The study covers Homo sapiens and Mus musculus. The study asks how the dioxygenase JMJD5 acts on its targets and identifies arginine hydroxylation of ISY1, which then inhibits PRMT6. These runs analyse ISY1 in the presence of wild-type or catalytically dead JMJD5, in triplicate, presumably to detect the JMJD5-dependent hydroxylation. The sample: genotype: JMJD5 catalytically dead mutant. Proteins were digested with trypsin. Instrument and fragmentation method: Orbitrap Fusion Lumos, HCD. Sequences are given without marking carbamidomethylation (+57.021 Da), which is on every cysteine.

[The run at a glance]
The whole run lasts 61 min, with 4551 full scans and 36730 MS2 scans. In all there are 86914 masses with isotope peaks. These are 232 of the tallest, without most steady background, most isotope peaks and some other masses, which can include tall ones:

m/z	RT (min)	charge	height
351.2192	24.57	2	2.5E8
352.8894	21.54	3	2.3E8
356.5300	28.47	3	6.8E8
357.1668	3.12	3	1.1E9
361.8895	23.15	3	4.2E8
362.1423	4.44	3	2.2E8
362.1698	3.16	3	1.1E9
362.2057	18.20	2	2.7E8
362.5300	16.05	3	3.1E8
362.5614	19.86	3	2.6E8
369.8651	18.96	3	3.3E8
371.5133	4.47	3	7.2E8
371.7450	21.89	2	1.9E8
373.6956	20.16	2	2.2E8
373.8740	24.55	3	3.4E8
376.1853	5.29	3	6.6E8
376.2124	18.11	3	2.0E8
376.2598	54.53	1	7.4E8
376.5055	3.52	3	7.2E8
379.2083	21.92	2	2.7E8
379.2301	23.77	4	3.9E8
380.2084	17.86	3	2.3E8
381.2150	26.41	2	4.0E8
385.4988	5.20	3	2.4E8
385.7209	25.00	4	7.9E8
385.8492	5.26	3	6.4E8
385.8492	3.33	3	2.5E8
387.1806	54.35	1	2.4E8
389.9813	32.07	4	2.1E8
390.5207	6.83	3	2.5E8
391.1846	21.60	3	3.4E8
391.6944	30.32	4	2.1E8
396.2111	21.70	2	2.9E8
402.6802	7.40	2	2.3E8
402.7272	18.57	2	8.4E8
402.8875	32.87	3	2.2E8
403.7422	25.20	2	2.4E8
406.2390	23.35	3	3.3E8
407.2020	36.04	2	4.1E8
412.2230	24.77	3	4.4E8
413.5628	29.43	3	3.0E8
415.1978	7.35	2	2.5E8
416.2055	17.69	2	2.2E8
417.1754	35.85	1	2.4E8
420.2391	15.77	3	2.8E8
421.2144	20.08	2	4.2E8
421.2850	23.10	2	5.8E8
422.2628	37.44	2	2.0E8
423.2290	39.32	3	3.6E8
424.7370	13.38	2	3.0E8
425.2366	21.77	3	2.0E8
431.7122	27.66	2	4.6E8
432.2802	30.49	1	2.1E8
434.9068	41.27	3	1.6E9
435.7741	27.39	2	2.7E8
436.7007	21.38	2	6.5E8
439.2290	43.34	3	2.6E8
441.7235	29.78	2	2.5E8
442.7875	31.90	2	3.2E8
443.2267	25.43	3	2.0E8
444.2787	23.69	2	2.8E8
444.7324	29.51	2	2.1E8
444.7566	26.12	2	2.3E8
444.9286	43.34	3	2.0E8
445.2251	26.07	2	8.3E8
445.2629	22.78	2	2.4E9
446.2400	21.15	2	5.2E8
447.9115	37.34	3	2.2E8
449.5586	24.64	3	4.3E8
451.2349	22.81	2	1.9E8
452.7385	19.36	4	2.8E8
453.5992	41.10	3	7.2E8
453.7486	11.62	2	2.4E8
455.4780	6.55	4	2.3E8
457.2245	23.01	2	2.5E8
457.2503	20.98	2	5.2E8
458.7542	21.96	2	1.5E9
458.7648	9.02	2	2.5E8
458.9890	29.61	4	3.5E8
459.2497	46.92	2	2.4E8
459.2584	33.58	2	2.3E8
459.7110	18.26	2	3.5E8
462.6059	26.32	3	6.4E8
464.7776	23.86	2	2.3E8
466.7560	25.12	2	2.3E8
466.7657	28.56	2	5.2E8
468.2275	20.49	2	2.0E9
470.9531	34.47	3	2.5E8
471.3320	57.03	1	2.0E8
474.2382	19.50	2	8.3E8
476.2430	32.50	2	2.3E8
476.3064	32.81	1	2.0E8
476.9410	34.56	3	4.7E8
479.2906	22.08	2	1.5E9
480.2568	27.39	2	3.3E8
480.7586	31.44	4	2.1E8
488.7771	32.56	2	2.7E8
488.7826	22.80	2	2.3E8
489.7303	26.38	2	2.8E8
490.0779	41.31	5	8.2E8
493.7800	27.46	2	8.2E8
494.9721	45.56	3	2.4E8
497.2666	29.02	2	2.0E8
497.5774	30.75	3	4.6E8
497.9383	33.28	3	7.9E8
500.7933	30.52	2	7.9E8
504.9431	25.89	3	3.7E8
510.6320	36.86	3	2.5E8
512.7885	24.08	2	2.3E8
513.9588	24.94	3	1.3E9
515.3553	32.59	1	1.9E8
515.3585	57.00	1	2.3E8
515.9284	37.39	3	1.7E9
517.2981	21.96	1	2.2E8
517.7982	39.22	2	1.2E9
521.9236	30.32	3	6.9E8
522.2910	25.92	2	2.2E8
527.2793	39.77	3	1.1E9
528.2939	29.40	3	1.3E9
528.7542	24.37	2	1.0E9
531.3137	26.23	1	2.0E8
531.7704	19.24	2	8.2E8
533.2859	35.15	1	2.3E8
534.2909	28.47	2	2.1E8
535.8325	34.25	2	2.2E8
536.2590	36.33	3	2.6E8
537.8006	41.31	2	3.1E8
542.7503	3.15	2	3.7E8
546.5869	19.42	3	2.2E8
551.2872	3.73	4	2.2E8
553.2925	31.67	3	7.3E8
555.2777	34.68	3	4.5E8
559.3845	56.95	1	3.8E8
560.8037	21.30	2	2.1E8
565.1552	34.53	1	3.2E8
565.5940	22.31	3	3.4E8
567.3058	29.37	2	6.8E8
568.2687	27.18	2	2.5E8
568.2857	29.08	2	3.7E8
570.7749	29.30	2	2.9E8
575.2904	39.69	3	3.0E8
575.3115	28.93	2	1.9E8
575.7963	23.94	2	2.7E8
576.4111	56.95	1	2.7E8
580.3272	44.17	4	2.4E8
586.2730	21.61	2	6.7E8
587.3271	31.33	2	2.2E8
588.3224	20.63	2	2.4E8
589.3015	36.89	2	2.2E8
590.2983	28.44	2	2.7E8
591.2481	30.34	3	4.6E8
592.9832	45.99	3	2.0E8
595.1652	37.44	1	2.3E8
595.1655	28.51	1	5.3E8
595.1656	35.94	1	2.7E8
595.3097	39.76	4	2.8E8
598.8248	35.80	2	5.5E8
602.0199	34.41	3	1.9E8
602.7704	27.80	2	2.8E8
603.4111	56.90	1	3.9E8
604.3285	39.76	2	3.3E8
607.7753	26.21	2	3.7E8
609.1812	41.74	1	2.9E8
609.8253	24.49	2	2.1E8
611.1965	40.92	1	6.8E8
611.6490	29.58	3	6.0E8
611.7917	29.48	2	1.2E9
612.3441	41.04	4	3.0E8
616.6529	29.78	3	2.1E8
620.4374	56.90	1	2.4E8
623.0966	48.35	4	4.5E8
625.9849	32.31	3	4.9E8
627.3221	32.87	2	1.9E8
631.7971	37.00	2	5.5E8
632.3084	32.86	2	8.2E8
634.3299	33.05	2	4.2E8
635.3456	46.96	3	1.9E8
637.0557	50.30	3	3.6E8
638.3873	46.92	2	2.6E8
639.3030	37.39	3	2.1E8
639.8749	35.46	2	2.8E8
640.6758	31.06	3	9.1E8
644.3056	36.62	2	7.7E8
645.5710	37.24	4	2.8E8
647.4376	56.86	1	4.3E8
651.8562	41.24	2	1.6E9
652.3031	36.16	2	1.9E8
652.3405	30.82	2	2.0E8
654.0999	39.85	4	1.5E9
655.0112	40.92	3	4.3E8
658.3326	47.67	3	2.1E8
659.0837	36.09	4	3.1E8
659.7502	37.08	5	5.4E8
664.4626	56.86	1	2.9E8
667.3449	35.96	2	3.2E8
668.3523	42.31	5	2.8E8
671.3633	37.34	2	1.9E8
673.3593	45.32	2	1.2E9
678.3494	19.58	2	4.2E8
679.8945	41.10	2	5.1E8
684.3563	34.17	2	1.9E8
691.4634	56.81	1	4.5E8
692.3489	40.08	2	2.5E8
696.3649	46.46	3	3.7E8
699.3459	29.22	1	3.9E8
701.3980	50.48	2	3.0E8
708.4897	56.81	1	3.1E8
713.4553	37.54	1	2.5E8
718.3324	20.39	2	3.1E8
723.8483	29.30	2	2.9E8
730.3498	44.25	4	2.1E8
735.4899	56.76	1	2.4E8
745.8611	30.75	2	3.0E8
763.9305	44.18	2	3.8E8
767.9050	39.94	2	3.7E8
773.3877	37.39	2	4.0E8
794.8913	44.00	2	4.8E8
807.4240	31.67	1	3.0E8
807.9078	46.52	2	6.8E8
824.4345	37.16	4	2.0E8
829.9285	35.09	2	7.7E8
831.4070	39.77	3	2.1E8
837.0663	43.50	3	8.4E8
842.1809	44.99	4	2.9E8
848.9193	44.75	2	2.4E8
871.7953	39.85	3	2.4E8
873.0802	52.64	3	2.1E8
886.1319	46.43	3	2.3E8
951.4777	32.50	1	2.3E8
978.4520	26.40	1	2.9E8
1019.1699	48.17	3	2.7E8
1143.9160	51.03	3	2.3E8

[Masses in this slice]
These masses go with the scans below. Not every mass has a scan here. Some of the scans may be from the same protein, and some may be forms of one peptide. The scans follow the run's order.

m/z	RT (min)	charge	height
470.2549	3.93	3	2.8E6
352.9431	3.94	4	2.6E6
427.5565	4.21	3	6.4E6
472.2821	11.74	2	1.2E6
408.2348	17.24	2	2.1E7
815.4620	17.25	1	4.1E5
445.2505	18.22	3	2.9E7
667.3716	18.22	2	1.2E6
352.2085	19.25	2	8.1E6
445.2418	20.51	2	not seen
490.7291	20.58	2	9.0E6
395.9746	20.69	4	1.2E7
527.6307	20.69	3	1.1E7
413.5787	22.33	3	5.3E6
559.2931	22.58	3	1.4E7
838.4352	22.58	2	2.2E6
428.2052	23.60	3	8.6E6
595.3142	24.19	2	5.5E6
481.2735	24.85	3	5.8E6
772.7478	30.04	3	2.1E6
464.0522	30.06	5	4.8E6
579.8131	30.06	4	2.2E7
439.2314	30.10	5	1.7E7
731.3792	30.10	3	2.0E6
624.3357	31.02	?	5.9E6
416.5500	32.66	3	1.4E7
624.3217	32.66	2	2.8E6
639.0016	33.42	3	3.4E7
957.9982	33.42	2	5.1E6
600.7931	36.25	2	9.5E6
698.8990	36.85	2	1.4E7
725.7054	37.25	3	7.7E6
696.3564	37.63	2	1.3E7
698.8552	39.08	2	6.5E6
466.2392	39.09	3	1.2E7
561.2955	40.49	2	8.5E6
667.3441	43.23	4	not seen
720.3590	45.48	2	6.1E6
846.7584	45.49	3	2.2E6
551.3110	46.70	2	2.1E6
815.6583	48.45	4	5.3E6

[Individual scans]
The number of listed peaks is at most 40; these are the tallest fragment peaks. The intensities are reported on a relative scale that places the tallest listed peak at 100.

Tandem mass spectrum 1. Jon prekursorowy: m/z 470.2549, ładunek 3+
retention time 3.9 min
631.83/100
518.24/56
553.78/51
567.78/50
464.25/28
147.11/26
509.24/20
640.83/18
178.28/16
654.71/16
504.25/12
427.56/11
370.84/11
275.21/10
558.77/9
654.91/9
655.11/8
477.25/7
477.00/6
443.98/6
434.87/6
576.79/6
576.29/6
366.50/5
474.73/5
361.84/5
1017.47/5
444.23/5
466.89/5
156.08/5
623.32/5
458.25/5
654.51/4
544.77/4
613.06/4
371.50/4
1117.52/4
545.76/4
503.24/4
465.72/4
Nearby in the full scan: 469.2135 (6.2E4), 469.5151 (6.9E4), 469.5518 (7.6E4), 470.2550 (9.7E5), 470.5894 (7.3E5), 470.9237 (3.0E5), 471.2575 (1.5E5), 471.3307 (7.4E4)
Best candidate: RRESASSSSSVKK
Match confidence: probable
Protein: DNA methyltransferase 1-associated protein 1 (DMAP1, Q9NPF5)
Ion assignments: 147.11 y1, 275.21 y2, 474.73 b9^2, 518.24 b10^2, 567.78 b11^2, 631.83 b12^2, 465.72 b9-18^2, 1017.47 b10-18, 509.24 b10-18^2, 1117.52 b11-17, 558.77 b11-18^2, 464.25 precursor-18^3

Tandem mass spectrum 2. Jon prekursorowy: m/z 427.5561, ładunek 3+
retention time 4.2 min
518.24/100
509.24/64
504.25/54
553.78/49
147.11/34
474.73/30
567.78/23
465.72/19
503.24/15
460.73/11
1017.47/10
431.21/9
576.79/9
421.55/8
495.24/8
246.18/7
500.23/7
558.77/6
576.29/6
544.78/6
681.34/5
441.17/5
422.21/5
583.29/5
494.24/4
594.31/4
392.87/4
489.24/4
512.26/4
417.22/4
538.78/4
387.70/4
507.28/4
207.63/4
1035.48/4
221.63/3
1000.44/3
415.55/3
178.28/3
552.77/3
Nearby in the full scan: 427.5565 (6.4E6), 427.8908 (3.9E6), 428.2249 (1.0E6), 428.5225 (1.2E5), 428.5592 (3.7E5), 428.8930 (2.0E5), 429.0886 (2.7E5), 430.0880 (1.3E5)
Relative to scan 1, this peptide measures about 128.10 Da lighter. Shared peaks include that scan's b9^2, b10^2, b11^2 and y1.
Best candidate: RRESASSSSSVK
Match confidence: confident
Protein: DNA methyltransferase 1-associated protein 1 (DMAP1, Q9NPF5)
Ion assignments: 147.11 y1, 246.18 y2, 507.28 y5, 594.31 y6, 681.34 y7, 221.63 b3^2, 387.70 b7^2, 431.21 b8^2, 474.73 b9^2, 1035.48 b10, 518.24 b10^2, 567.78 b11^2, 512.26 b4-17, 583.29 b5-17, 422.21 b8-18^2, 465.72 b9-18^2, 1017.47 b10-18, 509.24 b10-18^2, 558.77 b11-18^2, 421.55 precursor-18^3

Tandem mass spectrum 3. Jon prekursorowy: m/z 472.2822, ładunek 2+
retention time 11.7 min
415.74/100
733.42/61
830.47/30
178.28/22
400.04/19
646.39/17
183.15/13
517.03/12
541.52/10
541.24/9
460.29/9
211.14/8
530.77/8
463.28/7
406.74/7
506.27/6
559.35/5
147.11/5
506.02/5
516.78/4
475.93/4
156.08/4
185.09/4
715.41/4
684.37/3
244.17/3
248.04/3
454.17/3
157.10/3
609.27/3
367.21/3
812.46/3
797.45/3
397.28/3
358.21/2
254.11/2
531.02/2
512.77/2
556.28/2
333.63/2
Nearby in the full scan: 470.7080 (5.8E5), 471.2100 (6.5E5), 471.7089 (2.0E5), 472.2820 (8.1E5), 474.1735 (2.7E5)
Best candidate: LPSSVGQKK
Match confidence: confident
Protein: DNA methyltransferase 1-associated protein 1 (DMAP1, Q9NPF5)
Ion assignments: 147.11 y1, 460.29 y4, 559.35 y5, 646.39 y6, 733.42 y7, 367.21 y7^2, 830.47 y8, 415.74 y8^2, 211.14 b2, 797.45 b8, 715.41 y7-18, 358.21 y7-18^2, 812.46 y8-18, 406.74 y8-18^2, 183.15 a2, 463.28 precursor-18^2, 157.10 VG internal, 185.09 PS internal, 556.28 PSSVGQ internal

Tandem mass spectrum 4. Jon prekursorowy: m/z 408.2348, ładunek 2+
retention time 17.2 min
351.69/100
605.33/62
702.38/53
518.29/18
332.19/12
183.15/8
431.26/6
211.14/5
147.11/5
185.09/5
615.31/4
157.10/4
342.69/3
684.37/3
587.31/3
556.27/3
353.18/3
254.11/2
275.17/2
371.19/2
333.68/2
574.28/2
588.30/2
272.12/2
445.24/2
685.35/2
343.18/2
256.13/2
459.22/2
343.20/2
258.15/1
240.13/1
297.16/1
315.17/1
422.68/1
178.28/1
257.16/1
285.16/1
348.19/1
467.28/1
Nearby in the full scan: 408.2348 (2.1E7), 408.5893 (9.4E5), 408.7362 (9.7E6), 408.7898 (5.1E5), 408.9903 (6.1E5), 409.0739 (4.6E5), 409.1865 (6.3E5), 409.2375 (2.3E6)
Against scan 3, the neutral mass is about 128.09 Da lighter. The peaks in common include scan 3's b2 and y1. Shifted by that mass: that scan's y4 to 332.19 (y3 here), y5 to 431.26 (y4 here), y6 to 518.29 (y5 here), y7 to 605.33 (y6 here), y8 to 702.38 (y7 here).
Best candidate: LPSSVGQK
Match confidence: confident
Protein: DNA methyltransferase 1-associated protein 1 (DMAP1, Q9NPF5)
Ion assignments: 147.11 y1, 275.17 y2, 332.19 y3, 431.26 y4, 518.29 y5, 605.33 y6, 702.38 y7, 351.69 y7^2, 211.14 b2, 257.16 y2-18, 258.15 y2-17, 315.17 y3-17, 587.31 y6-18, 588.30 y6-17, 684.37 y7-18, 685.35 y7-17, 342.69 y7-18^2, 343.18 y7-17^2, 183.15 a2, 157.10 VG internal, 185.09 PS internal, 254.11 PSS-18 internal, 272.12 PSS internal, 285.16 VGQ internal, 371.19 PSSV internal, 556.27 PSSVGQ internal

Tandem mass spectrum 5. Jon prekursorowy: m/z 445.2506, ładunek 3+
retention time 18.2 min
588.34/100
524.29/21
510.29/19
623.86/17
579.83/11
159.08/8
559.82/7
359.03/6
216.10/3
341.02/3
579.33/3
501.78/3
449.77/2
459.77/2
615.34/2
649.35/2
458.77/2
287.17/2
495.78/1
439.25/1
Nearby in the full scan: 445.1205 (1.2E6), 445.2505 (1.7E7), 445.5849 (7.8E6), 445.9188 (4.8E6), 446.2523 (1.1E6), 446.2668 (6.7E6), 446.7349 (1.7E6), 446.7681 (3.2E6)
Best candidate: SAGVTLRSQRMK
Match confidence: confident
Protein: DNA methyltransferase 1-associated protein 1 (DMAP1, Q9NPF5)
Ion assignments: 649.35 y5, 459.77 y7^2, 510.29 y8^2, 559.82 y9^2, 588.34 y10^2, 623.86 y11^2, 159.08 b2, 216.10 b3, 501.78 y8-17^2, 579.33 y10-18^2, 579.83 y10-17^2, 615.34 y11-17^2, 439.25 precursor-18^3

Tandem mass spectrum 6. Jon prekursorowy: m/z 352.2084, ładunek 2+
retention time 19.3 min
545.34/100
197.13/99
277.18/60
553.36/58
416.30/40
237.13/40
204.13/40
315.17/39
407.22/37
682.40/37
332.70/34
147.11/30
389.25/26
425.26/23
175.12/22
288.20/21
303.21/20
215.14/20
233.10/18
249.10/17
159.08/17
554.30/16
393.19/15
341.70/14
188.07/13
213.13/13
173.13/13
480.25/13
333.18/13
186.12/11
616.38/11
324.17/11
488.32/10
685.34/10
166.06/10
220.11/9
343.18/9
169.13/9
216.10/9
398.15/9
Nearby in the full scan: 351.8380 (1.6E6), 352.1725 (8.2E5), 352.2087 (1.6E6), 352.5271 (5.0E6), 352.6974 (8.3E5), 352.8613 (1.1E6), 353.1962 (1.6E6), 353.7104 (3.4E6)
Best candidate: SAGVTLR
Match confidence: confident
Protein: DNA methyltransferase 1-associated protein 1 (DMAP1, Q9NPF5)
Ion assignments: 175.12 y1, 288.20 y2, 389.25 y3, 488.32 y4, 545.34 y5, 616.38 y6, 159.08 b2, 216.10 b3, 315.17 b4

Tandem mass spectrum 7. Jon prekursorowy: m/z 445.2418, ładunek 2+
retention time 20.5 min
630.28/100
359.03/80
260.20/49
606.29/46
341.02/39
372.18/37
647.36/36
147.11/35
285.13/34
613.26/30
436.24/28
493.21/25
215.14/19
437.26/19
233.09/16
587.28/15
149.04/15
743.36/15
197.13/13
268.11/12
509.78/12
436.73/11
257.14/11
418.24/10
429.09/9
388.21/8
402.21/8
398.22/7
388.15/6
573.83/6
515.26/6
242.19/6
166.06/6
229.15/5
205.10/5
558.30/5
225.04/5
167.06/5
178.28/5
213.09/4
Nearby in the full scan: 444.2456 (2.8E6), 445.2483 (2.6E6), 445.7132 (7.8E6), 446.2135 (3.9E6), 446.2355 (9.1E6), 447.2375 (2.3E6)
Best candidate: [+43.0058]-RSVEDLK
Match confidence: possible
Protein: DNA methyltransferase 1-associated protein 1 (DMAP1, Q9NPF5), if the peptide is right
Ion assignments: 147.11 y1, 260.20 y2, 515.26 b4, 630.28 b5, 743.36 b6, 242.19 y2-18, 613.26 b5-17, 436.73 precursor-17^2

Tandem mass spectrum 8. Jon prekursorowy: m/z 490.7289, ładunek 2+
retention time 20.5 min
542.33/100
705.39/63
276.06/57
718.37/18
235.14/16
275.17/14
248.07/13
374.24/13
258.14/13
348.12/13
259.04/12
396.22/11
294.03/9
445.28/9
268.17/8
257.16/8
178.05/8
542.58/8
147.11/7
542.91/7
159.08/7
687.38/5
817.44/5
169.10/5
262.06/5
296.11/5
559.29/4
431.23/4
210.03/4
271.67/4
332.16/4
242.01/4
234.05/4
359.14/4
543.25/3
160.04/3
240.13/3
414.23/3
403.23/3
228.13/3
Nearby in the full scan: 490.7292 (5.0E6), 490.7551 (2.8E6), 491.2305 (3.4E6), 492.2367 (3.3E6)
Best candidate: DCYPAVQK
Match confidence: confident
Protein: Importin subunit beta-1 (KPNB1, Q14974)
Ion assignments: 147.11 y1, 275.17 y2, 374.24 y3, 445.28 y4, 542.33 y5, 271.67 y5^2, 705.39 y6, 276.06 b2, 257.16 y2-18, 258.14 y2-17, 248.07 a2, 169.10 PA internal, 228.13 VQ internal, 268.17 PAV internal, 332.16 YPA internal, 396.22 PAVQ internal, 431.23 YPAV internal

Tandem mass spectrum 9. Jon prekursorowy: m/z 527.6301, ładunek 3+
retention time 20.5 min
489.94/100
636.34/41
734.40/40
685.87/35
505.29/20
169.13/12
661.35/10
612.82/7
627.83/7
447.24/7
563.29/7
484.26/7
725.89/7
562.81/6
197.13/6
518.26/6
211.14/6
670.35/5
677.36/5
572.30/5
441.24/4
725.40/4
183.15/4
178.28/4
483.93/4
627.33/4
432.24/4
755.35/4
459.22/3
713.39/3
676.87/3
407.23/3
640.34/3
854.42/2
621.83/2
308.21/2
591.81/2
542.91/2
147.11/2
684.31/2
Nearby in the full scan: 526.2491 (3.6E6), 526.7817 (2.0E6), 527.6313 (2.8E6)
Best candidate: IPVFDAGHERRRK
Match confidence: confident
Protein: DNA methyltransferase 1-associated protein 1 (DMAP1, Q9NPF5)
Ion assignments: 147.11 y1, 308.21 y4^2, 505.29 y8^2, 562.81 y9^2, 636.34 y10^2, 685.87 y11^2, 734.40 y12^2, 489.94 y12^3, 211.14 b2, 627.33 y10-18^2, 627.83 y10-17^2, 676.87 y11-18^2, 677.36 y11-17^2, 725.40 y12-18^2, 725.89 y12-17^2, 183.15 a2, 169.13 PV-28 internal, 197.13 PV internal, 459.22 PVFD internal

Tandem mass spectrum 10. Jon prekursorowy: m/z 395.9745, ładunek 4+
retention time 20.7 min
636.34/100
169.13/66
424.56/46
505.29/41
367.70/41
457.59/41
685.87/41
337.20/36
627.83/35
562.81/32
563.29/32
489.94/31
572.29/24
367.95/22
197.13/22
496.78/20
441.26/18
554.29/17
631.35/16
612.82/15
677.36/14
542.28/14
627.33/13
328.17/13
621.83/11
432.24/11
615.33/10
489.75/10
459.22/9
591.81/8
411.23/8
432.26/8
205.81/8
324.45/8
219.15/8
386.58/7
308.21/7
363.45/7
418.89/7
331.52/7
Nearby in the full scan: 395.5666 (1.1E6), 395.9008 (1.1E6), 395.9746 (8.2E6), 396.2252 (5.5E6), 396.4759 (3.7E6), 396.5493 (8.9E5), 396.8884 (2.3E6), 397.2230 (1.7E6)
The same neutral mass as scan 9, in a different charge state and at about the same time. Recurring here: scan 9's y4^2, y8^2, y9^2, y10^2, y11^2 and y12^3.
Best candidate: IPVFDAGHERRRK
Match confidence: confident
Protein: DNA methyltransferase 1-associated protein 1 (DMAP1, Q9NPF5)
Ion assignments: 308.21 y4^2, 205.81 y4^3, 505.29 y8^2, 337.20 y8^3, 562.81 y9^2, 636.34 y10^2, 424.56 y10^3, 685.87 y11^2, 457.59 y11^3, 489.94 y12^3, 367.70 y12^4, 496.78 y8-17^2, 627.33 y10-18^2, 627.83 y10-17^2, 677.36 y11-17^2, 554.29 b5-18, 169.13 PV-28 internal, 197.13 PV internal, 459.22 PVFD internal, 367.95 y12^4+i

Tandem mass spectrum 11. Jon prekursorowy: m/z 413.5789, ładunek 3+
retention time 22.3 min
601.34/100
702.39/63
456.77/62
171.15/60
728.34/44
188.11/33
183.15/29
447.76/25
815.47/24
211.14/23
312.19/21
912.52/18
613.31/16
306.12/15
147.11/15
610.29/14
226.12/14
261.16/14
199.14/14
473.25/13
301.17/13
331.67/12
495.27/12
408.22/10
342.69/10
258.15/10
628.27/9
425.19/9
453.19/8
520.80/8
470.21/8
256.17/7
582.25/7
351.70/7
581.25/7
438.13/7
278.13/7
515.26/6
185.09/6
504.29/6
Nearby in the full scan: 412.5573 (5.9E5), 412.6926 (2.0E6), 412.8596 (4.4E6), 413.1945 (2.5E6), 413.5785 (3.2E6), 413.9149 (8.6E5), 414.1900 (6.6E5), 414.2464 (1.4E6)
Best candidate: VVGAPLTPNSRK
Match confidence: confident
Protein: DNA methyltransferase 1-associated protein 1 (DMAP1, Q9NPF5)
Ion assignments: 147.11 y1, 504.29 y4, 601.34 y5, 301.17 y5^2, 702.39 y6, 351.70 y6^2, 815.47 y7, 912.52 y8, 456.77 y8^2, 520.80 y10^2, 199.14 b2, 256.17 b3, 342.69 y6-18^2, 447.76 y8-18^2, 171.15 a2, 183.15 PL-28 internal, 211.14 PL internal, 226.12 GAP internal, 312.19 PLT internal

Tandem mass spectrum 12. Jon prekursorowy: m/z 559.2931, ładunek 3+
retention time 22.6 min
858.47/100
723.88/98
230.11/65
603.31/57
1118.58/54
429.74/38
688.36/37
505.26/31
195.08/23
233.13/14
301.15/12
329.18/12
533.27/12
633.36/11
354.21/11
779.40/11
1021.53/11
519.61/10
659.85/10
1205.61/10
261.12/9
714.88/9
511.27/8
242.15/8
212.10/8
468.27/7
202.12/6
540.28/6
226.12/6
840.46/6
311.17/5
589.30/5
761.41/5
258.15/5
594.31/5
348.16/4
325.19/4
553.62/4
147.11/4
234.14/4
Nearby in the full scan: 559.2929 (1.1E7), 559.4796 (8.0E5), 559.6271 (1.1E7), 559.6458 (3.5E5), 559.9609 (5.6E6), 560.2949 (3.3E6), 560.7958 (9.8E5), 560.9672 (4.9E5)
Best candidate: TQAGLSPYPQKPSSSK
Match confidence: confident
Protein: Tubulin monoglutamylase TTLL4 (TTLL4, Q14679)
Ion assignments: 147.11 y1, 234.14 y2, 505.26 y5, 633.36 y6, 761.41 y7, 858.47 y8, 429.74 y8^2, 1021.53 y9, 511.27 y9^2, 1118.58 y10, 1205.61 y11, 603.31 y11^2, 659.85 y12^2, 688.36 y13^2, 723.88 y14^2, 230.11 b2, 301.15 b3, 840.46 y8-18, 594.31 y11-18^2, 714.88 y14-18^2, 779.40 y15-17^2, 212.10 b2-18, 540.28 b6-18, 202.12 a2, 553.62 precursor-17^3, 226.12 PQ internal, 233.13 PY-28 internal, 242.15 AGL internal, 258.15 GLS internal, 261.12 PY internal, 329.18 AGLS internal, 348.16 SPY internal, 354.21 PQK internal

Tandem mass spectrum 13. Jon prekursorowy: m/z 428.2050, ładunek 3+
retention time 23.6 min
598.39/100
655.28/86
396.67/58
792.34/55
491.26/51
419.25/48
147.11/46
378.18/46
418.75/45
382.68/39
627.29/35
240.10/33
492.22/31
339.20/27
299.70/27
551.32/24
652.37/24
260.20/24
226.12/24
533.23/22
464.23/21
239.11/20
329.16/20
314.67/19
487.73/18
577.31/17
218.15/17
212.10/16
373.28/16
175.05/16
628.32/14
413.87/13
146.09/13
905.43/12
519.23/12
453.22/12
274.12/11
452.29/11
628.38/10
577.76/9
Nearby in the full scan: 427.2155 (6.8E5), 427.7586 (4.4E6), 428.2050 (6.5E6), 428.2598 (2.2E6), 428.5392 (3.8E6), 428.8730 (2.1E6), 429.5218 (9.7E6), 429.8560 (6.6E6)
Best candidate: [+43.0058]-ERYYHICAK
Match confidence: possible
Protein: DNA methyltransferase 1-associated protein 1 (DMAP1, Q9NPF5), if the peptide is right
Ion assignments: 147.11 y1, 218.15 y2, 378.18 y3, 491.26 y4, 628.32 y5, 314.67 y5^2, 329.16 b2, 492.22 b3, 655.28 b4, 792.34 b5, 396.67 b5^2, 905.43 b6, 453.22 b6^2, 533.23 b7^2, 464.23 a3, 627.29 a4, 274.12 IC internal

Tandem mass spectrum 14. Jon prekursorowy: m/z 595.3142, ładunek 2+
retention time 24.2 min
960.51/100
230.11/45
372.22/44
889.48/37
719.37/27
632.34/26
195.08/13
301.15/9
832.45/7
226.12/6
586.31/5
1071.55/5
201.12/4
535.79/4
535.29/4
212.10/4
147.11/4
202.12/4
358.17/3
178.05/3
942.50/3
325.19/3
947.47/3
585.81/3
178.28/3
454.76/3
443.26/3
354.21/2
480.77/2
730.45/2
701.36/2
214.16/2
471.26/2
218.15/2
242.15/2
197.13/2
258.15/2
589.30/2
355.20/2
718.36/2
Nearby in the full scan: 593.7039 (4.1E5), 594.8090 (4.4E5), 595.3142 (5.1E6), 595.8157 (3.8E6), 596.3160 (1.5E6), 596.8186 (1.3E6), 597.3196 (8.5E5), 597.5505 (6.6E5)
Against scan 12, this peptide measures about 486.24 Da lighter. Shared peaks include scan 12's b2, b3 and y1. Shifted by that mass: that scan's y8 to 372.22 (y3 here), y9 to 535.29 (y4 here), y10 to 632.34 (y5 here), y11 to 719.37 (y6 here).
Best candidate: TQAGLSPYPQK
Match confidence: confident
Protein: Tubulin monoglutamylase TTLL4 (TTLL4, Q14679)
Ion assignments: 147.11 y1, 372.22 y3, 535.29 y4, 632.34 y5, 719.37 y6, 832.45 y7, 889.48 y8, 960.51 y9, 230.11 b2, 301.15 b3, 358.17 b4, 471.26 b5, 258.15 y2-17, 354.21 y3-18, 355.20 y3-17, 701.36 y6-18, 942.50 y9-18, 1071.55 y10-17, 535.79 y10-18^2, 212.10 b2-18, 202.12 a2, 443.26 a5, 586.31 precursor-18^2, 201.12 LS internal, 226.12 PQ internal, 242.15 AGL internal

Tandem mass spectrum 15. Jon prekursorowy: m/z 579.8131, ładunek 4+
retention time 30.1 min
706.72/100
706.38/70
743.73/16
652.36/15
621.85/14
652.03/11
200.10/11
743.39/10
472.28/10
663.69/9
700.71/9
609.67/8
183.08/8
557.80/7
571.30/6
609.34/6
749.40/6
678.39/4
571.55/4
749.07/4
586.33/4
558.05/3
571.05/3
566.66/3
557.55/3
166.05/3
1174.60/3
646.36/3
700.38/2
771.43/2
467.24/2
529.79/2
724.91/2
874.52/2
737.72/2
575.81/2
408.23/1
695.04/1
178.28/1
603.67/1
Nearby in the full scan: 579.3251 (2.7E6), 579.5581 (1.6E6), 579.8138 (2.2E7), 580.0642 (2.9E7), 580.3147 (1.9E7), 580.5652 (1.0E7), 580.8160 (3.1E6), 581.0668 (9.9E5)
Best candidate: AQYQQRWLAIDANARREVK
Match confidence: confident
Protein: Importin subunit beta-1 (KPNB1, Q14974)
Ion assignments: 472.28 y8^2, 529.79 y9^2, 586.33 y10^2, 621.85 y11^2, 678.39 y12^2, 771.43 y13^2, 566.66 y14^3, 609.34 y15^3, 652.03 y16^3, 706.38 y17^3, 749.07 y18^3, 200.10 b2, 183.08 b2-17, 609.67 y15^3+i, 652.36 y16^3+i, 706.72 y17^3+i, 749.40 y18^3+i

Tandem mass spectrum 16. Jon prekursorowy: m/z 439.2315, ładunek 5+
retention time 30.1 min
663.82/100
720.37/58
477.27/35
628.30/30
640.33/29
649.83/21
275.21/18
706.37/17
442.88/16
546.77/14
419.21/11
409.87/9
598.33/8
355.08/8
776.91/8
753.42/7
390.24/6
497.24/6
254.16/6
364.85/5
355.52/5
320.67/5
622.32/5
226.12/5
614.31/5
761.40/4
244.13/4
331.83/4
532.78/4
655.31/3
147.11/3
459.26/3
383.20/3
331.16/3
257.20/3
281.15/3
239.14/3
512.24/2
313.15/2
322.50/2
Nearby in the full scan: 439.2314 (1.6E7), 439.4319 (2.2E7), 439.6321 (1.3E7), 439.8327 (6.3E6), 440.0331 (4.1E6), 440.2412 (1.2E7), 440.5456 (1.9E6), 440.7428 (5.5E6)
Best candidate: RPEGMHREVYALLYSDKK
Match confidence: confident
Protein: DNA methyltransferase 1-associated protein 1 (DMAP1, Q9NPF5)
Ion assignments: 147.11 y1, 275.21 y2, 390.24 y3, 477.27 y4, 239.14 y4^2, 640.33 y5, 320.67 y5^2, 753.42 y6, 254.16 b2, 383.20 b3, 497.24 b8^2, 331.83 b8^3, 546.77 b9^2, 364.85 b9^3, 628.30 b10^2, 419.21 b10^3, 663.82 b11^2, 442.88 b11^3, 720.37 b12^2, 776.91 b13^2, 257.20 y2-18, 459.26 y4-18, 622.32 y5-18, 655.31 b11-17^2, 244.13 DK internal, 313.15 SDK-18 internal, 331.16 SDK internal

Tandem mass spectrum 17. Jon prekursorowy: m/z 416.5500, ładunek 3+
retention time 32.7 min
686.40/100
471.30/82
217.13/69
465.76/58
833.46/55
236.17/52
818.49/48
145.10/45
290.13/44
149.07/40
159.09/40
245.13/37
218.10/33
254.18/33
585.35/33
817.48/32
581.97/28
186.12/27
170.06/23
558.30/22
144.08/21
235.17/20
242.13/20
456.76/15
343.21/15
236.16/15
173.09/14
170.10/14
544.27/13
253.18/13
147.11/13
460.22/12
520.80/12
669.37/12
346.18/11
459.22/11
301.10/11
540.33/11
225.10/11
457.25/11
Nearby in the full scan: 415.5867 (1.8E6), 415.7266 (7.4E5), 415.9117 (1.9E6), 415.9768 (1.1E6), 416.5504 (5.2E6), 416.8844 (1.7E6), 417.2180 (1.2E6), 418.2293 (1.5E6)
Best candidate: WMPFTNPARK
Match confidence: confident
Protein: DNA methyltransferase 1-associated protein 1 (DMAP1, Q9NPF5)
Ion assignments: 147.11 y1, 471.30 y4, 236.16 y4^2, 585.35 y5, 686.40 y6, 833.46 y7, 465.76 y8^2, 669.37 y6-17, 456.76 y8-18^2, 457.25 y8-17^2, 290.13 a2, 217.13 PF-28 internal, 245.13 PF internal, 346.18 PFT internal, 159.09 imm. W

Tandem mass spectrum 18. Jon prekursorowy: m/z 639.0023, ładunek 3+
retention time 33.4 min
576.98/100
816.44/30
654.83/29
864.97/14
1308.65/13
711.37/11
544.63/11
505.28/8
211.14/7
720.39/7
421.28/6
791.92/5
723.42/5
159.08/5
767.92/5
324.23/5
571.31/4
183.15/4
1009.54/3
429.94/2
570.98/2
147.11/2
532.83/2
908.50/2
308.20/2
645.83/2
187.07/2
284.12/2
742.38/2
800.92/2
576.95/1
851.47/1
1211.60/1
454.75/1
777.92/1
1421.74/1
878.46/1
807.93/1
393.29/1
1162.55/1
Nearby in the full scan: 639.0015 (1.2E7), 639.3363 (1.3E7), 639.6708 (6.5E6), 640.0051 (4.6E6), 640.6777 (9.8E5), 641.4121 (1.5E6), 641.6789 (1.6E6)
Best candidate: DAPPLLPSDTGQGYRTVK
Match confidence: confident
Protein: DNA methyltransferase 1-associated protein 1 (DMAP1, Q9NPF5)
Ion assignments: 147.11 y1, 723.42 y6, 851.47 y7, 908.50 y8, 454.75 y8^2, 1009.54 y9, 505.28 y9^2, 1211.60 y11, 1308.65 y12, 654.83 y12^2, 1421.74 y13, 711.37 y13^2, 767.92 y14^2, 816.44 y15^2, 544.63 y15^3, 864.97 y16^2, 576.98 y16^3, 187.07 b2, 284.12 b3, 645.83 y12-18^2, 807.93 y15-17^2, 159.08 a2, 183.15 PL-28 internal, 211.14 PL internal, 308.20 PPL internal, 324.23 PLL internal, 421.28 PPLL internal

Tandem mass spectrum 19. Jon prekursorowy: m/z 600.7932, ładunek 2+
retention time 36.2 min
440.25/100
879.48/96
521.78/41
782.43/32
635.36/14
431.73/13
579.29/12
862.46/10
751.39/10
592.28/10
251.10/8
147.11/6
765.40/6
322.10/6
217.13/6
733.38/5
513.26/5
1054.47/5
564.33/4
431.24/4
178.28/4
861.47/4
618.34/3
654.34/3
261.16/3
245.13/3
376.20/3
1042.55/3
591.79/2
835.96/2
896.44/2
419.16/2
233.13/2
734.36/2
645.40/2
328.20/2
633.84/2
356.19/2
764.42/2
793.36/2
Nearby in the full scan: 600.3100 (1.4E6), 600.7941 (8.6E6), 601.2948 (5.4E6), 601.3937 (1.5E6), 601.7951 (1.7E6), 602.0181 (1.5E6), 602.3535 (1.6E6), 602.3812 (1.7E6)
Best candidate: [+43.0058]-DYPFARFNK
Match confidence: probable
Protein: DNA methyltransferase 1-associated protein 1 (DMAP1, Q9NPF5)
Ion assignments: 147.11 y1, 261.16 y2, 564.33 y4, 635.36 y5, 782.43 y6, 879.48 y7, 440.25 y7^2, 1042.55 y8, 521.78 y8^2, 322.10 b2, 419.16 b3, 793.36 b6, 1054.47 b8, 618.34 y5-17, 765.40 y6-17, 862.46 y7-17, 431.73 y7-17^2, 513.26 y8-17^2, 591.79 precursor-18^2, 592.28 precursor-17^2, 217.13 PF-28 internal, 245.13 PF internal, 733.38 PFARFN internal

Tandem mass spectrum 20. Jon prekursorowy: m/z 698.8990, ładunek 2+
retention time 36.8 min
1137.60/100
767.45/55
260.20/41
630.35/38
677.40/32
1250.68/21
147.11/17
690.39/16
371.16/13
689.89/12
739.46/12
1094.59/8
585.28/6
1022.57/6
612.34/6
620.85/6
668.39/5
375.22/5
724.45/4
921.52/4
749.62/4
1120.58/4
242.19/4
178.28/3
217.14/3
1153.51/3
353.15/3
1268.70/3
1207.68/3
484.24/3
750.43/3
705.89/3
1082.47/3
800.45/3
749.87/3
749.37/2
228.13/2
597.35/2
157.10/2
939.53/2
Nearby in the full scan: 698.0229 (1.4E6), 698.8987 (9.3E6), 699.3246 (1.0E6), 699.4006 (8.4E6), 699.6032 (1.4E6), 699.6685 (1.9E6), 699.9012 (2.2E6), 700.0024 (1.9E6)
Best candidate: [+43.0058]-LANVRAVPGTDLK
Match confidence: probable
Protein: DNA methyltransferase 1-associated protein 1 (DMAP1, Q9NPF5)
Ion assignments: 147.11 y1, 260.20 y2, 375.22 y3, 630.35 y6, 800.45 y8, 620.85 y12^2, 157.10 b1, 228.13 b2, 597.35 b5, 668.39 b6, 767.45 b7, 921.52 b9, 1022.57 b10, 1137.60 b11, 1250.68 b12, 242.19 y2-18, 612.34 y6-18, 939.53 y9-17, 750.43 b7-17, 1120.58 b11-17, 739.46 a7, 689.89 precursor-18^2, 690.39 precursor-17^2, 371.16 PGTD internal, 484.24 PGTDL internal

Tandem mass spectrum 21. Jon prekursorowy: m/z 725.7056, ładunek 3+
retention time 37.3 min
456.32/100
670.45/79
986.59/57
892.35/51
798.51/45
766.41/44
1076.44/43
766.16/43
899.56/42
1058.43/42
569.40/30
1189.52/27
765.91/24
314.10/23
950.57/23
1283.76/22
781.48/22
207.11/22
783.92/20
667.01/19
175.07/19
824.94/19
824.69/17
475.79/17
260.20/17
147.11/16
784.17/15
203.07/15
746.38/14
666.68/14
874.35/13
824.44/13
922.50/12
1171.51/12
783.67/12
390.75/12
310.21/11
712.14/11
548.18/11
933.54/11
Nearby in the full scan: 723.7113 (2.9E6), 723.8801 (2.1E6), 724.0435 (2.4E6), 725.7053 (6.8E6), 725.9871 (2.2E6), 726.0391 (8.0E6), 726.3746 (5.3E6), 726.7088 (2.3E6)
Best candidate: DSEDTSKEPSLSTQTLPVIK
Match confidence: confident
Protein: Tubulin monoglutamylase TTLL4 (TTLL4, Q14679)
Ion assignments: 147.11 y1, 260.20 y2, 456.32 y4, 569.40 y5, 670.45 y6, 798.51 y7, 899.56 y8, 986.59 y9, 1283.76 y12, 922.50 y17^2, 203.07 b2, 548.18 b5, 892.35 b8, 1076.44 b10, 1189.52 b11, 781.48 y7-17, 390.75 y7-18^2, 314.10 b3-18, 874.35 b8-18, 1058.43 b10-18, 1171.51 b11-18, 175.07 a2, 310.21 LPV internal

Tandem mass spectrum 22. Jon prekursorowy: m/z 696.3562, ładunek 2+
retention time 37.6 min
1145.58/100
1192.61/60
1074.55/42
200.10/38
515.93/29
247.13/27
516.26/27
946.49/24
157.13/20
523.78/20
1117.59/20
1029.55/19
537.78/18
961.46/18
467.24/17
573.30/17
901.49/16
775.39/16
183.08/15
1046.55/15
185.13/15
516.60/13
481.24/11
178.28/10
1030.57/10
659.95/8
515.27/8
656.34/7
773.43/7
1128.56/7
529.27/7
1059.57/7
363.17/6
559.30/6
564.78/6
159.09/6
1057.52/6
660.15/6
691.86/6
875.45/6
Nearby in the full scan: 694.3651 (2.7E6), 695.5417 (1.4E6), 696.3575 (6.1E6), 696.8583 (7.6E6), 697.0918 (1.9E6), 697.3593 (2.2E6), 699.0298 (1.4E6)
Best candidate: AQYQQRWLAID
Match confidence: confident
Protein: Importin subunit beta-1 (KPNB1, Q14974)
Ion assignments: 247.13 y2, 773.43 y6, 901.49 y7, 1029.55 y8, 1192.61 y9, 200.10 b2, 363.17 b3, 775.39 b6, 961.46 b7, 481.24 b7^2, 1074.55 b8, 537.78 b8^2, 1145.58 b9, 573.30 b9^2, 183.08 b2-17, 1057.52 b8-17, 529.27 b8-17^2, 1128.56 b9-17, 564.78 b9-17^2, 1046.55 a8, 1117.59 a9, 157.13 LA-28 internal, 185.13 LA internal, 159.09 imm. W

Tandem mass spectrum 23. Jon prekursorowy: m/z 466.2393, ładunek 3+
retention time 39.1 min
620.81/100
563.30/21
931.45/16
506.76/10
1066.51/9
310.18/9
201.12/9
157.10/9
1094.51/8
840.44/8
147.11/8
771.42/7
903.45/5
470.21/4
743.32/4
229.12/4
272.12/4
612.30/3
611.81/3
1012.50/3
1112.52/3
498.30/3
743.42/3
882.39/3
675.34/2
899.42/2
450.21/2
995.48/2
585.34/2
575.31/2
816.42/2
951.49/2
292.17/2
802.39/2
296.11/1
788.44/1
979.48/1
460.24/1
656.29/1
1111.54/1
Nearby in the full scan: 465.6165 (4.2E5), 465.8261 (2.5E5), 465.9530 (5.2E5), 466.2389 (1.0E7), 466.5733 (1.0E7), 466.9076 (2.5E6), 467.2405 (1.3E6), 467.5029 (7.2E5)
Best candidate: GVDLLRSWCYK
Match confidence: confident
Protein: Tubulin monoglutamylase TTLL4 (TTLL4, Q14679)
Ion assignments: 147.11 y1, 310.18 y2, 470.21 y3, 656.29 y4, 743.32 y5, 899.42 y6, 450.21 y6^2, 1012.50 y7, 506.76 y7^2, 563.30 y8^2, 620.81 y9^2, 157.10 b2, 272.12 b3, 292.17 y2-18, 882.39 y6-17, 995.48 y7-17, 611.81 y9-18^2, 612.30 y9-17^2, 460.24 precursor-18^3, 201.12 DL-28 internal, 229.12 DL internal, 498.30 DLLR internal

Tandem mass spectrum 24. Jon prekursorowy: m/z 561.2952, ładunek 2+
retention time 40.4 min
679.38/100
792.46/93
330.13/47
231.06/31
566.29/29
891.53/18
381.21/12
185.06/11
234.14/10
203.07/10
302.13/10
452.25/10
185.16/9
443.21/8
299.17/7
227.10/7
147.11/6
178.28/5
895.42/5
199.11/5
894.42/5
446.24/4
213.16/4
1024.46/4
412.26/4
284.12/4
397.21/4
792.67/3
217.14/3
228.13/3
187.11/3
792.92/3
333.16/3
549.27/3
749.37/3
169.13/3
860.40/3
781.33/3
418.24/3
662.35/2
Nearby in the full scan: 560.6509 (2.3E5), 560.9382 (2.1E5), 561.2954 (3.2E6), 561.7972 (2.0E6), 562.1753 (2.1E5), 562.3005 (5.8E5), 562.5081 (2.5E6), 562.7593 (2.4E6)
Best candidate: DDVILNAFSK
Match confidence: confident
Protein: Tubulin monoglutamylase TTLL4 (TTLL4, Q14679)
Ion assignments: 147.11 y1, 234.14 y2, 381.21 y3, 452.25 y4, 566.29 y5, 679.38 y6, 792.46 y7, 891.53 y8, 231.06 b2, 330.13 b3, 443.21 b4, 549.27 y5-17, 662.35 y6-17, 203.07 a2, 302.13 a3, 185.16 VI-28 internal, 213.16 VI internal, 228.13 LN internal, 299.17 LNA internal, 333.16 NAF internal, 412.26 ILNA internal, 446.24 LNAF internal

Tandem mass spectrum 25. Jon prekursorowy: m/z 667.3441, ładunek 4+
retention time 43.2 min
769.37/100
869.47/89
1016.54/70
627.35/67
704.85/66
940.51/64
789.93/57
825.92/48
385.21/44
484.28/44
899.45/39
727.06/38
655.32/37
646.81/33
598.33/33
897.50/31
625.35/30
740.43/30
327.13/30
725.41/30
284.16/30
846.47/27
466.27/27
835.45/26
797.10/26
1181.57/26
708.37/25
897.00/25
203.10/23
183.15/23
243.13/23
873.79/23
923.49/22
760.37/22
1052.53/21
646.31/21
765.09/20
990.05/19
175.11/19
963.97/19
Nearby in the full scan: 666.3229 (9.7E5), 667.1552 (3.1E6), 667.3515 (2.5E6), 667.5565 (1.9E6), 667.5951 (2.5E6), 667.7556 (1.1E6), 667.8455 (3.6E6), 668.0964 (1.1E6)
Best candidate: KLQQELEFLEVQEEYIKDEQK
Match confidence: confident
Protein: 26S proteasome regulatory subunit 6B (PSMC4, P43686)
Ion assignments: 923.49 y7, 1052.53 y8, 1181.57 y9, 655.32 y10^2, 704.85 y11^2, 769.37 y12^2, 825.92 y13^2, 899.45 y14^2, 963.97 y15^2, 627.35 b5, 740.43 b6, 869.47 b7, 1016.54 b8, 646.31 y10-18^2, 646.81 y10-17^2, 760.37 y12-18^2, 243.13 EL internal

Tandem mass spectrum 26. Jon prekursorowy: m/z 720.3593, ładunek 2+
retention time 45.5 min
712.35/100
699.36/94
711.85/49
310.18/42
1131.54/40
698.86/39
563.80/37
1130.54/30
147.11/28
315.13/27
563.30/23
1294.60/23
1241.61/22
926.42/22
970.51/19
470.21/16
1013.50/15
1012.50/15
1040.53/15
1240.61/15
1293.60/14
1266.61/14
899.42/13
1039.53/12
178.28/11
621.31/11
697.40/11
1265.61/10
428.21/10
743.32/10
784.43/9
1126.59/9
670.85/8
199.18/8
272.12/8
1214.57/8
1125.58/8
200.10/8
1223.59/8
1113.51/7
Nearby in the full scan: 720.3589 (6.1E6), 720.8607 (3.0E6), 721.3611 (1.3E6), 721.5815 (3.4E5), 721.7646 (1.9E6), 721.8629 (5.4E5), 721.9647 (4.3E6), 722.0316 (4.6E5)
Against scan 23, this peptide measures about 43.01 Da heavier. Shared peaks include scan 23's y1, y2, y3, y5, y6, y7 and y8^2. Moved by the same mass: scan 23's b2 to 200.10, b3 to 315.13.
Best candidate: [+43.0058]-GVDLLRSWCYK
Match confidence: probable
Protein: Tubulin monoglutamylase TTLL4 (TTLL4, Q14679)
Ion assignments: 147.11 y1, 310.18 y2, 470.21 y3, 743.32 y5, 899.42 y6, 1012.50 y7, 1125.58 y8, 563.30 y8^2, 1240.61 y9, 200.10 b2, 315.13 b3, 428.21 b4, 697.40 b6, 784.43 b7, 970.51 b8, 1130.54 b9, 1293.60 b10, 1223.59 y9-17, 1113.51 b9-17, 1265.61 a10, 711.85 precursor-17^2, 1013.50 y7+i, 1126.59 y8+i, 1131.54 b9+i, 1241.61 y9+i, 1266.61 a10+i

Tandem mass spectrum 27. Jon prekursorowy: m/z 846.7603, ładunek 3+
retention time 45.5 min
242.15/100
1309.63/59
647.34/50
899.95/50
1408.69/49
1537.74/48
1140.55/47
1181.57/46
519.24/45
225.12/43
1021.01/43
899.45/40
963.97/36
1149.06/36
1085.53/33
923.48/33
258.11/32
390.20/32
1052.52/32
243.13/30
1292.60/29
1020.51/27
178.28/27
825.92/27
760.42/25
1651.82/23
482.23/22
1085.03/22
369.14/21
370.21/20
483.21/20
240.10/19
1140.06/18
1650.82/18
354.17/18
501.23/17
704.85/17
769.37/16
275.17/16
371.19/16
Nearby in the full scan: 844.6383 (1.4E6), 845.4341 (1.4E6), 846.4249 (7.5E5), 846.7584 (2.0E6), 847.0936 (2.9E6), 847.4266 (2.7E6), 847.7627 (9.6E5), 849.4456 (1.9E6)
Against scan 25, this peptide measures about 128.09 Da lighter. Shared peaks include scan 25's y7, y8, y9, y11^2, y12^2, y13^2, y14^2 and y15^2.
Best candidate: LQQELEFLEVQEEYIKDEQK
Match confidence: confident
Protein: 26S proteasome regulatory subunit 6B (PSMC4, P43686)
Ion assignments: 275.17 y2, 519.24 y4, 647.34 y5, 760.42 y6, 923.48 y7, 1052.52 y8, 1181.57 y9, 1309.63 y10, 1408.69 y11, 704.85 y11^2, 1537.74 y12, 769.37 y12^2, 1650.82 y13, 825.92 y13^2, 899.45 y14^2, 963.97 y15^2, 1020.51 y16^2, 1085.03 y17^2, 1149.06 y18^2, 242.15 b2, 370.21 b3, 501.23 y4-18, 1292.60 y10-17, 1140.06 y18-18^2, 1140.55 y18-17^2, 225.12 b2-17, 482.23 b4-17, 240.10 QE-18 internal, 243.13 EL internal, 258.11 QE internal, 371.19 QEL internal, 390.20 LEF internal, 899.95 y14^2+i, 1021.01 y16^2+i, 1085.53 y17^2+i, 1651.82 y13+i

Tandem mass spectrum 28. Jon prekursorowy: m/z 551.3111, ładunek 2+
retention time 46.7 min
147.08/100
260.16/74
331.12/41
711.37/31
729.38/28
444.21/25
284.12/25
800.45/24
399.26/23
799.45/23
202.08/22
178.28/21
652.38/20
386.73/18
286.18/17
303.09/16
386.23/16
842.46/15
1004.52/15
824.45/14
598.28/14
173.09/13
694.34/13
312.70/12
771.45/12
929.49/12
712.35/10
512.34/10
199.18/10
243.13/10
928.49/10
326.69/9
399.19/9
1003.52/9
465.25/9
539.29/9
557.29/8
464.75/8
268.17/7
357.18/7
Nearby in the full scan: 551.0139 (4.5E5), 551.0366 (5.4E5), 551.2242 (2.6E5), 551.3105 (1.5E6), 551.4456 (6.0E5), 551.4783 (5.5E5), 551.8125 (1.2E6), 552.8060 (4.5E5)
Best candidate: SNEILTAIIQ
Match confidence: confident
Protein: Importin subunit beta-1 (KPNB1, Q14974)
Ion assignments: 147.08 y1, 260.16 y2, 202.08 b2, 331.12 b3, 444.21 b4, 557.29 b5, 729.38 b7, 842.46 b8, 243.13 y2-17, 711.37 b7-18, 712.35 b7-17, 824.45 b8-18, 173.09 TA internal, 268.17 LTA-18 internal, 286.18 LTA internal, 357.18 NEI internal, 399.26 ILTA internal

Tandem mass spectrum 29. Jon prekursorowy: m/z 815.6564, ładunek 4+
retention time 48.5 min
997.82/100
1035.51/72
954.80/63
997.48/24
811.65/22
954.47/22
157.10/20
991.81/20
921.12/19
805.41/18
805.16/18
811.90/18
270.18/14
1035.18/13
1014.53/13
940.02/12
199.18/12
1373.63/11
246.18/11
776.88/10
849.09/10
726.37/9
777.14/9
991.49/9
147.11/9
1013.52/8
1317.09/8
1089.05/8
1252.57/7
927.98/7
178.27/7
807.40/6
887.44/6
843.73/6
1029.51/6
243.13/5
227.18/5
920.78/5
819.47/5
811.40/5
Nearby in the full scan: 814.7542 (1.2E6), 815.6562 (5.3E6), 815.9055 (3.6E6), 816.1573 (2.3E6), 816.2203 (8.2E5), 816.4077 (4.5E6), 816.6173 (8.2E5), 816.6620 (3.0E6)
Best candidate: [+43.0058]-LLETTDRPDGHQNNLRSSAYESLMEIVK
Match confidence: unlikely
Protein: Importin subunit beta-1 (KPNB1, Q14974), if the peptide is right
Ion assignments: 147.11 y1, 246.18 y2, 819.47 y7, 920.78 y24^3, 954.47 y25^3, 997.48 y26^3, 1035.18 y27^3, 157.10 b1, 270.18 b2, 811.40 precursor-17^4, 954.80 y25^3+i

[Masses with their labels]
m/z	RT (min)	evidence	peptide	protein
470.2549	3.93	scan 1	RRESASSSSSVKK	DMAP1
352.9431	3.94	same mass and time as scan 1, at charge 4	RRESASSSSSVKK	DMAP1
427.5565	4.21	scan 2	RRESASSSSSVK	DMAP1
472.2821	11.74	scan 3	LPSSVGQKK	DMAP1
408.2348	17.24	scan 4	LPSSVGQK	DMAP1
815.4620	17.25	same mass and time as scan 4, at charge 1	LPSSVGQK	DMAP1
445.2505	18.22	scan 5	SAGVTLRSQRMK	DMAP1
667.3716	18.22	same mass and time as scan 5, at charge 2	SAGVTLRSQRMK	DMAP1
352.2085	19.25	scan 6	SAGVTLR	DMAP1
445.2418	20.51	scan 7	[+43.0058]-RSVEDLK (uncertain)	DMAP1, if the peptide is right
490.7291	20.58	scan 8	DCYPAVQK	KPNB1
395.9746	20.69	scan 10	IPVFDAGHERRRK	DMAP1
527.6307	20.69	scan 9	IPVFDAGHERRRK	DMAP1
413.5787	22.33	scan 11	VVGAPLTPNSRK	DMAP1
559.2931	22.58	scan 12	TQAGLSPYPQKPSSSK	TTLL4
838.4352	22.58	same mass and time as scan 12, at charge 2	TQAGLSPYPQKPSSSK	TTLL4
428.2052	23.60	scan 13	[+43.0058]-ERYYHICAK (uncertain)	DMAP1, if the peptide is right
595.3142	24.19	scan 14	TQAGLSPYPQK	TTLL4
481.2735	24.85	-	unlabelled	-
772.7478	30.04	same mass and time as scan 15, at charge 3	AQYQQRWLAIDANARREVK	KPNB1
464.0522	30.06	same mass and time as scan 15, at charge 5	AQYQQRWLAIDANARREVK	KPNB1
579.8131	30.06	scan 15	AQYQQRWLAIDANARREVK	KPNB1
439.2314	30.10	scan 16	RPEGMHREVYALLYSDKK	DMAP1
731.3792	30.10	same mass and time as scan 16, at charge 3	RPEGMHREVYALLYSDKK	DMAP1
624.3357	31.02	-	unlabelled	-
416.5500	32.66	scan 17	WMPFTNPARK	DMAP1
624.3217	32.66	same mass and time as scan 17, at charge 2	WMPFTNPARK	DMAP1
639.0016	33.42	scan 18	DAPPLLPSDTGQGYRTVK	DMAP1
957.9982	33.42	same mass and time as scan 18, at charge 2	DAPPLLPSDTGQGYRTVK	DMAP1
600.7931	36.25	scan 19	[+43.0058]-DYPFARFNK	DMAP1
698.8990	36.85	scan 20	[+43.0058]-LANVRAVPGTDLK	DMAP1
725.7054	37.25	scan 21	DSEDTSKEPSLSTQTLPVIK	TTLL4
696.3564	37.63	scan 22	AQYQQRWLAID	KPNB1
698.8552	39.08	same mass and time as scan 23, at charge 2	GVDLLRSWCYK	TTLL4
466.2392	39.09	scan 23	GVDLLRSWCYK	TTLL4
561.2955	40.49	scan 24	DDVILNAFSK	TTLL4
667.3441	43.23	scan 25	KLQQELEFLEVQEEYIKDEQK	PSMC4
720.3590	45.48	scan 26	[+43.0058]-GVDLLRSWCYK	TTLL4
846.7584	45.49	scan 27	LQQELEFLEVQEEYIKDEQK	PSMC4
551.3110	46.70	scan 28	SNEILTAIIQ	KPNB1
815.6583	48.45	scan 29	[+43.0058]-LLETTDRPDGHQNNLRSSAYESLMEIVK (only a guess)	KPNB1, if the peptide is right

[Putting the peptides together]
- Scans 1, 2, 3, 4, 5, 6, 9, 10, 11, 16, 17, 18, 19 and 20: 13 peptides of DNA methyltransferase 1-associated protein 1 (DMAP1, Q9NPF5). These scans cover residues 49-84, 97-106, 123-131, 202-227, 317-337 and 439-463 of its 467 residues. Scans 7 and 13 may belong here too.
- Scans 8, 15, 22 and 28: 4 peptides of Importin subunit beta-1 (KPNB1, Q14974). These scans cover residues 74-92, 170-179 and 542-549 of its 876 residues. Scan 29 may belong here too.
- Scans 12, 14, 21, 23, 24 and 26: 5 peptides of Tubulin monoglutamylase TTLL4 (TTLL4, Q14679). These scans cover residues 1063-1073, 1099-1108 and 1138-1173 of its 1199 residues.
- Scans 25 and 27: 2 peptides of 26S proteasome regulatory subunit 6B (PSMC4, P43686). These scans cover residues 46-66 of its 418 residues.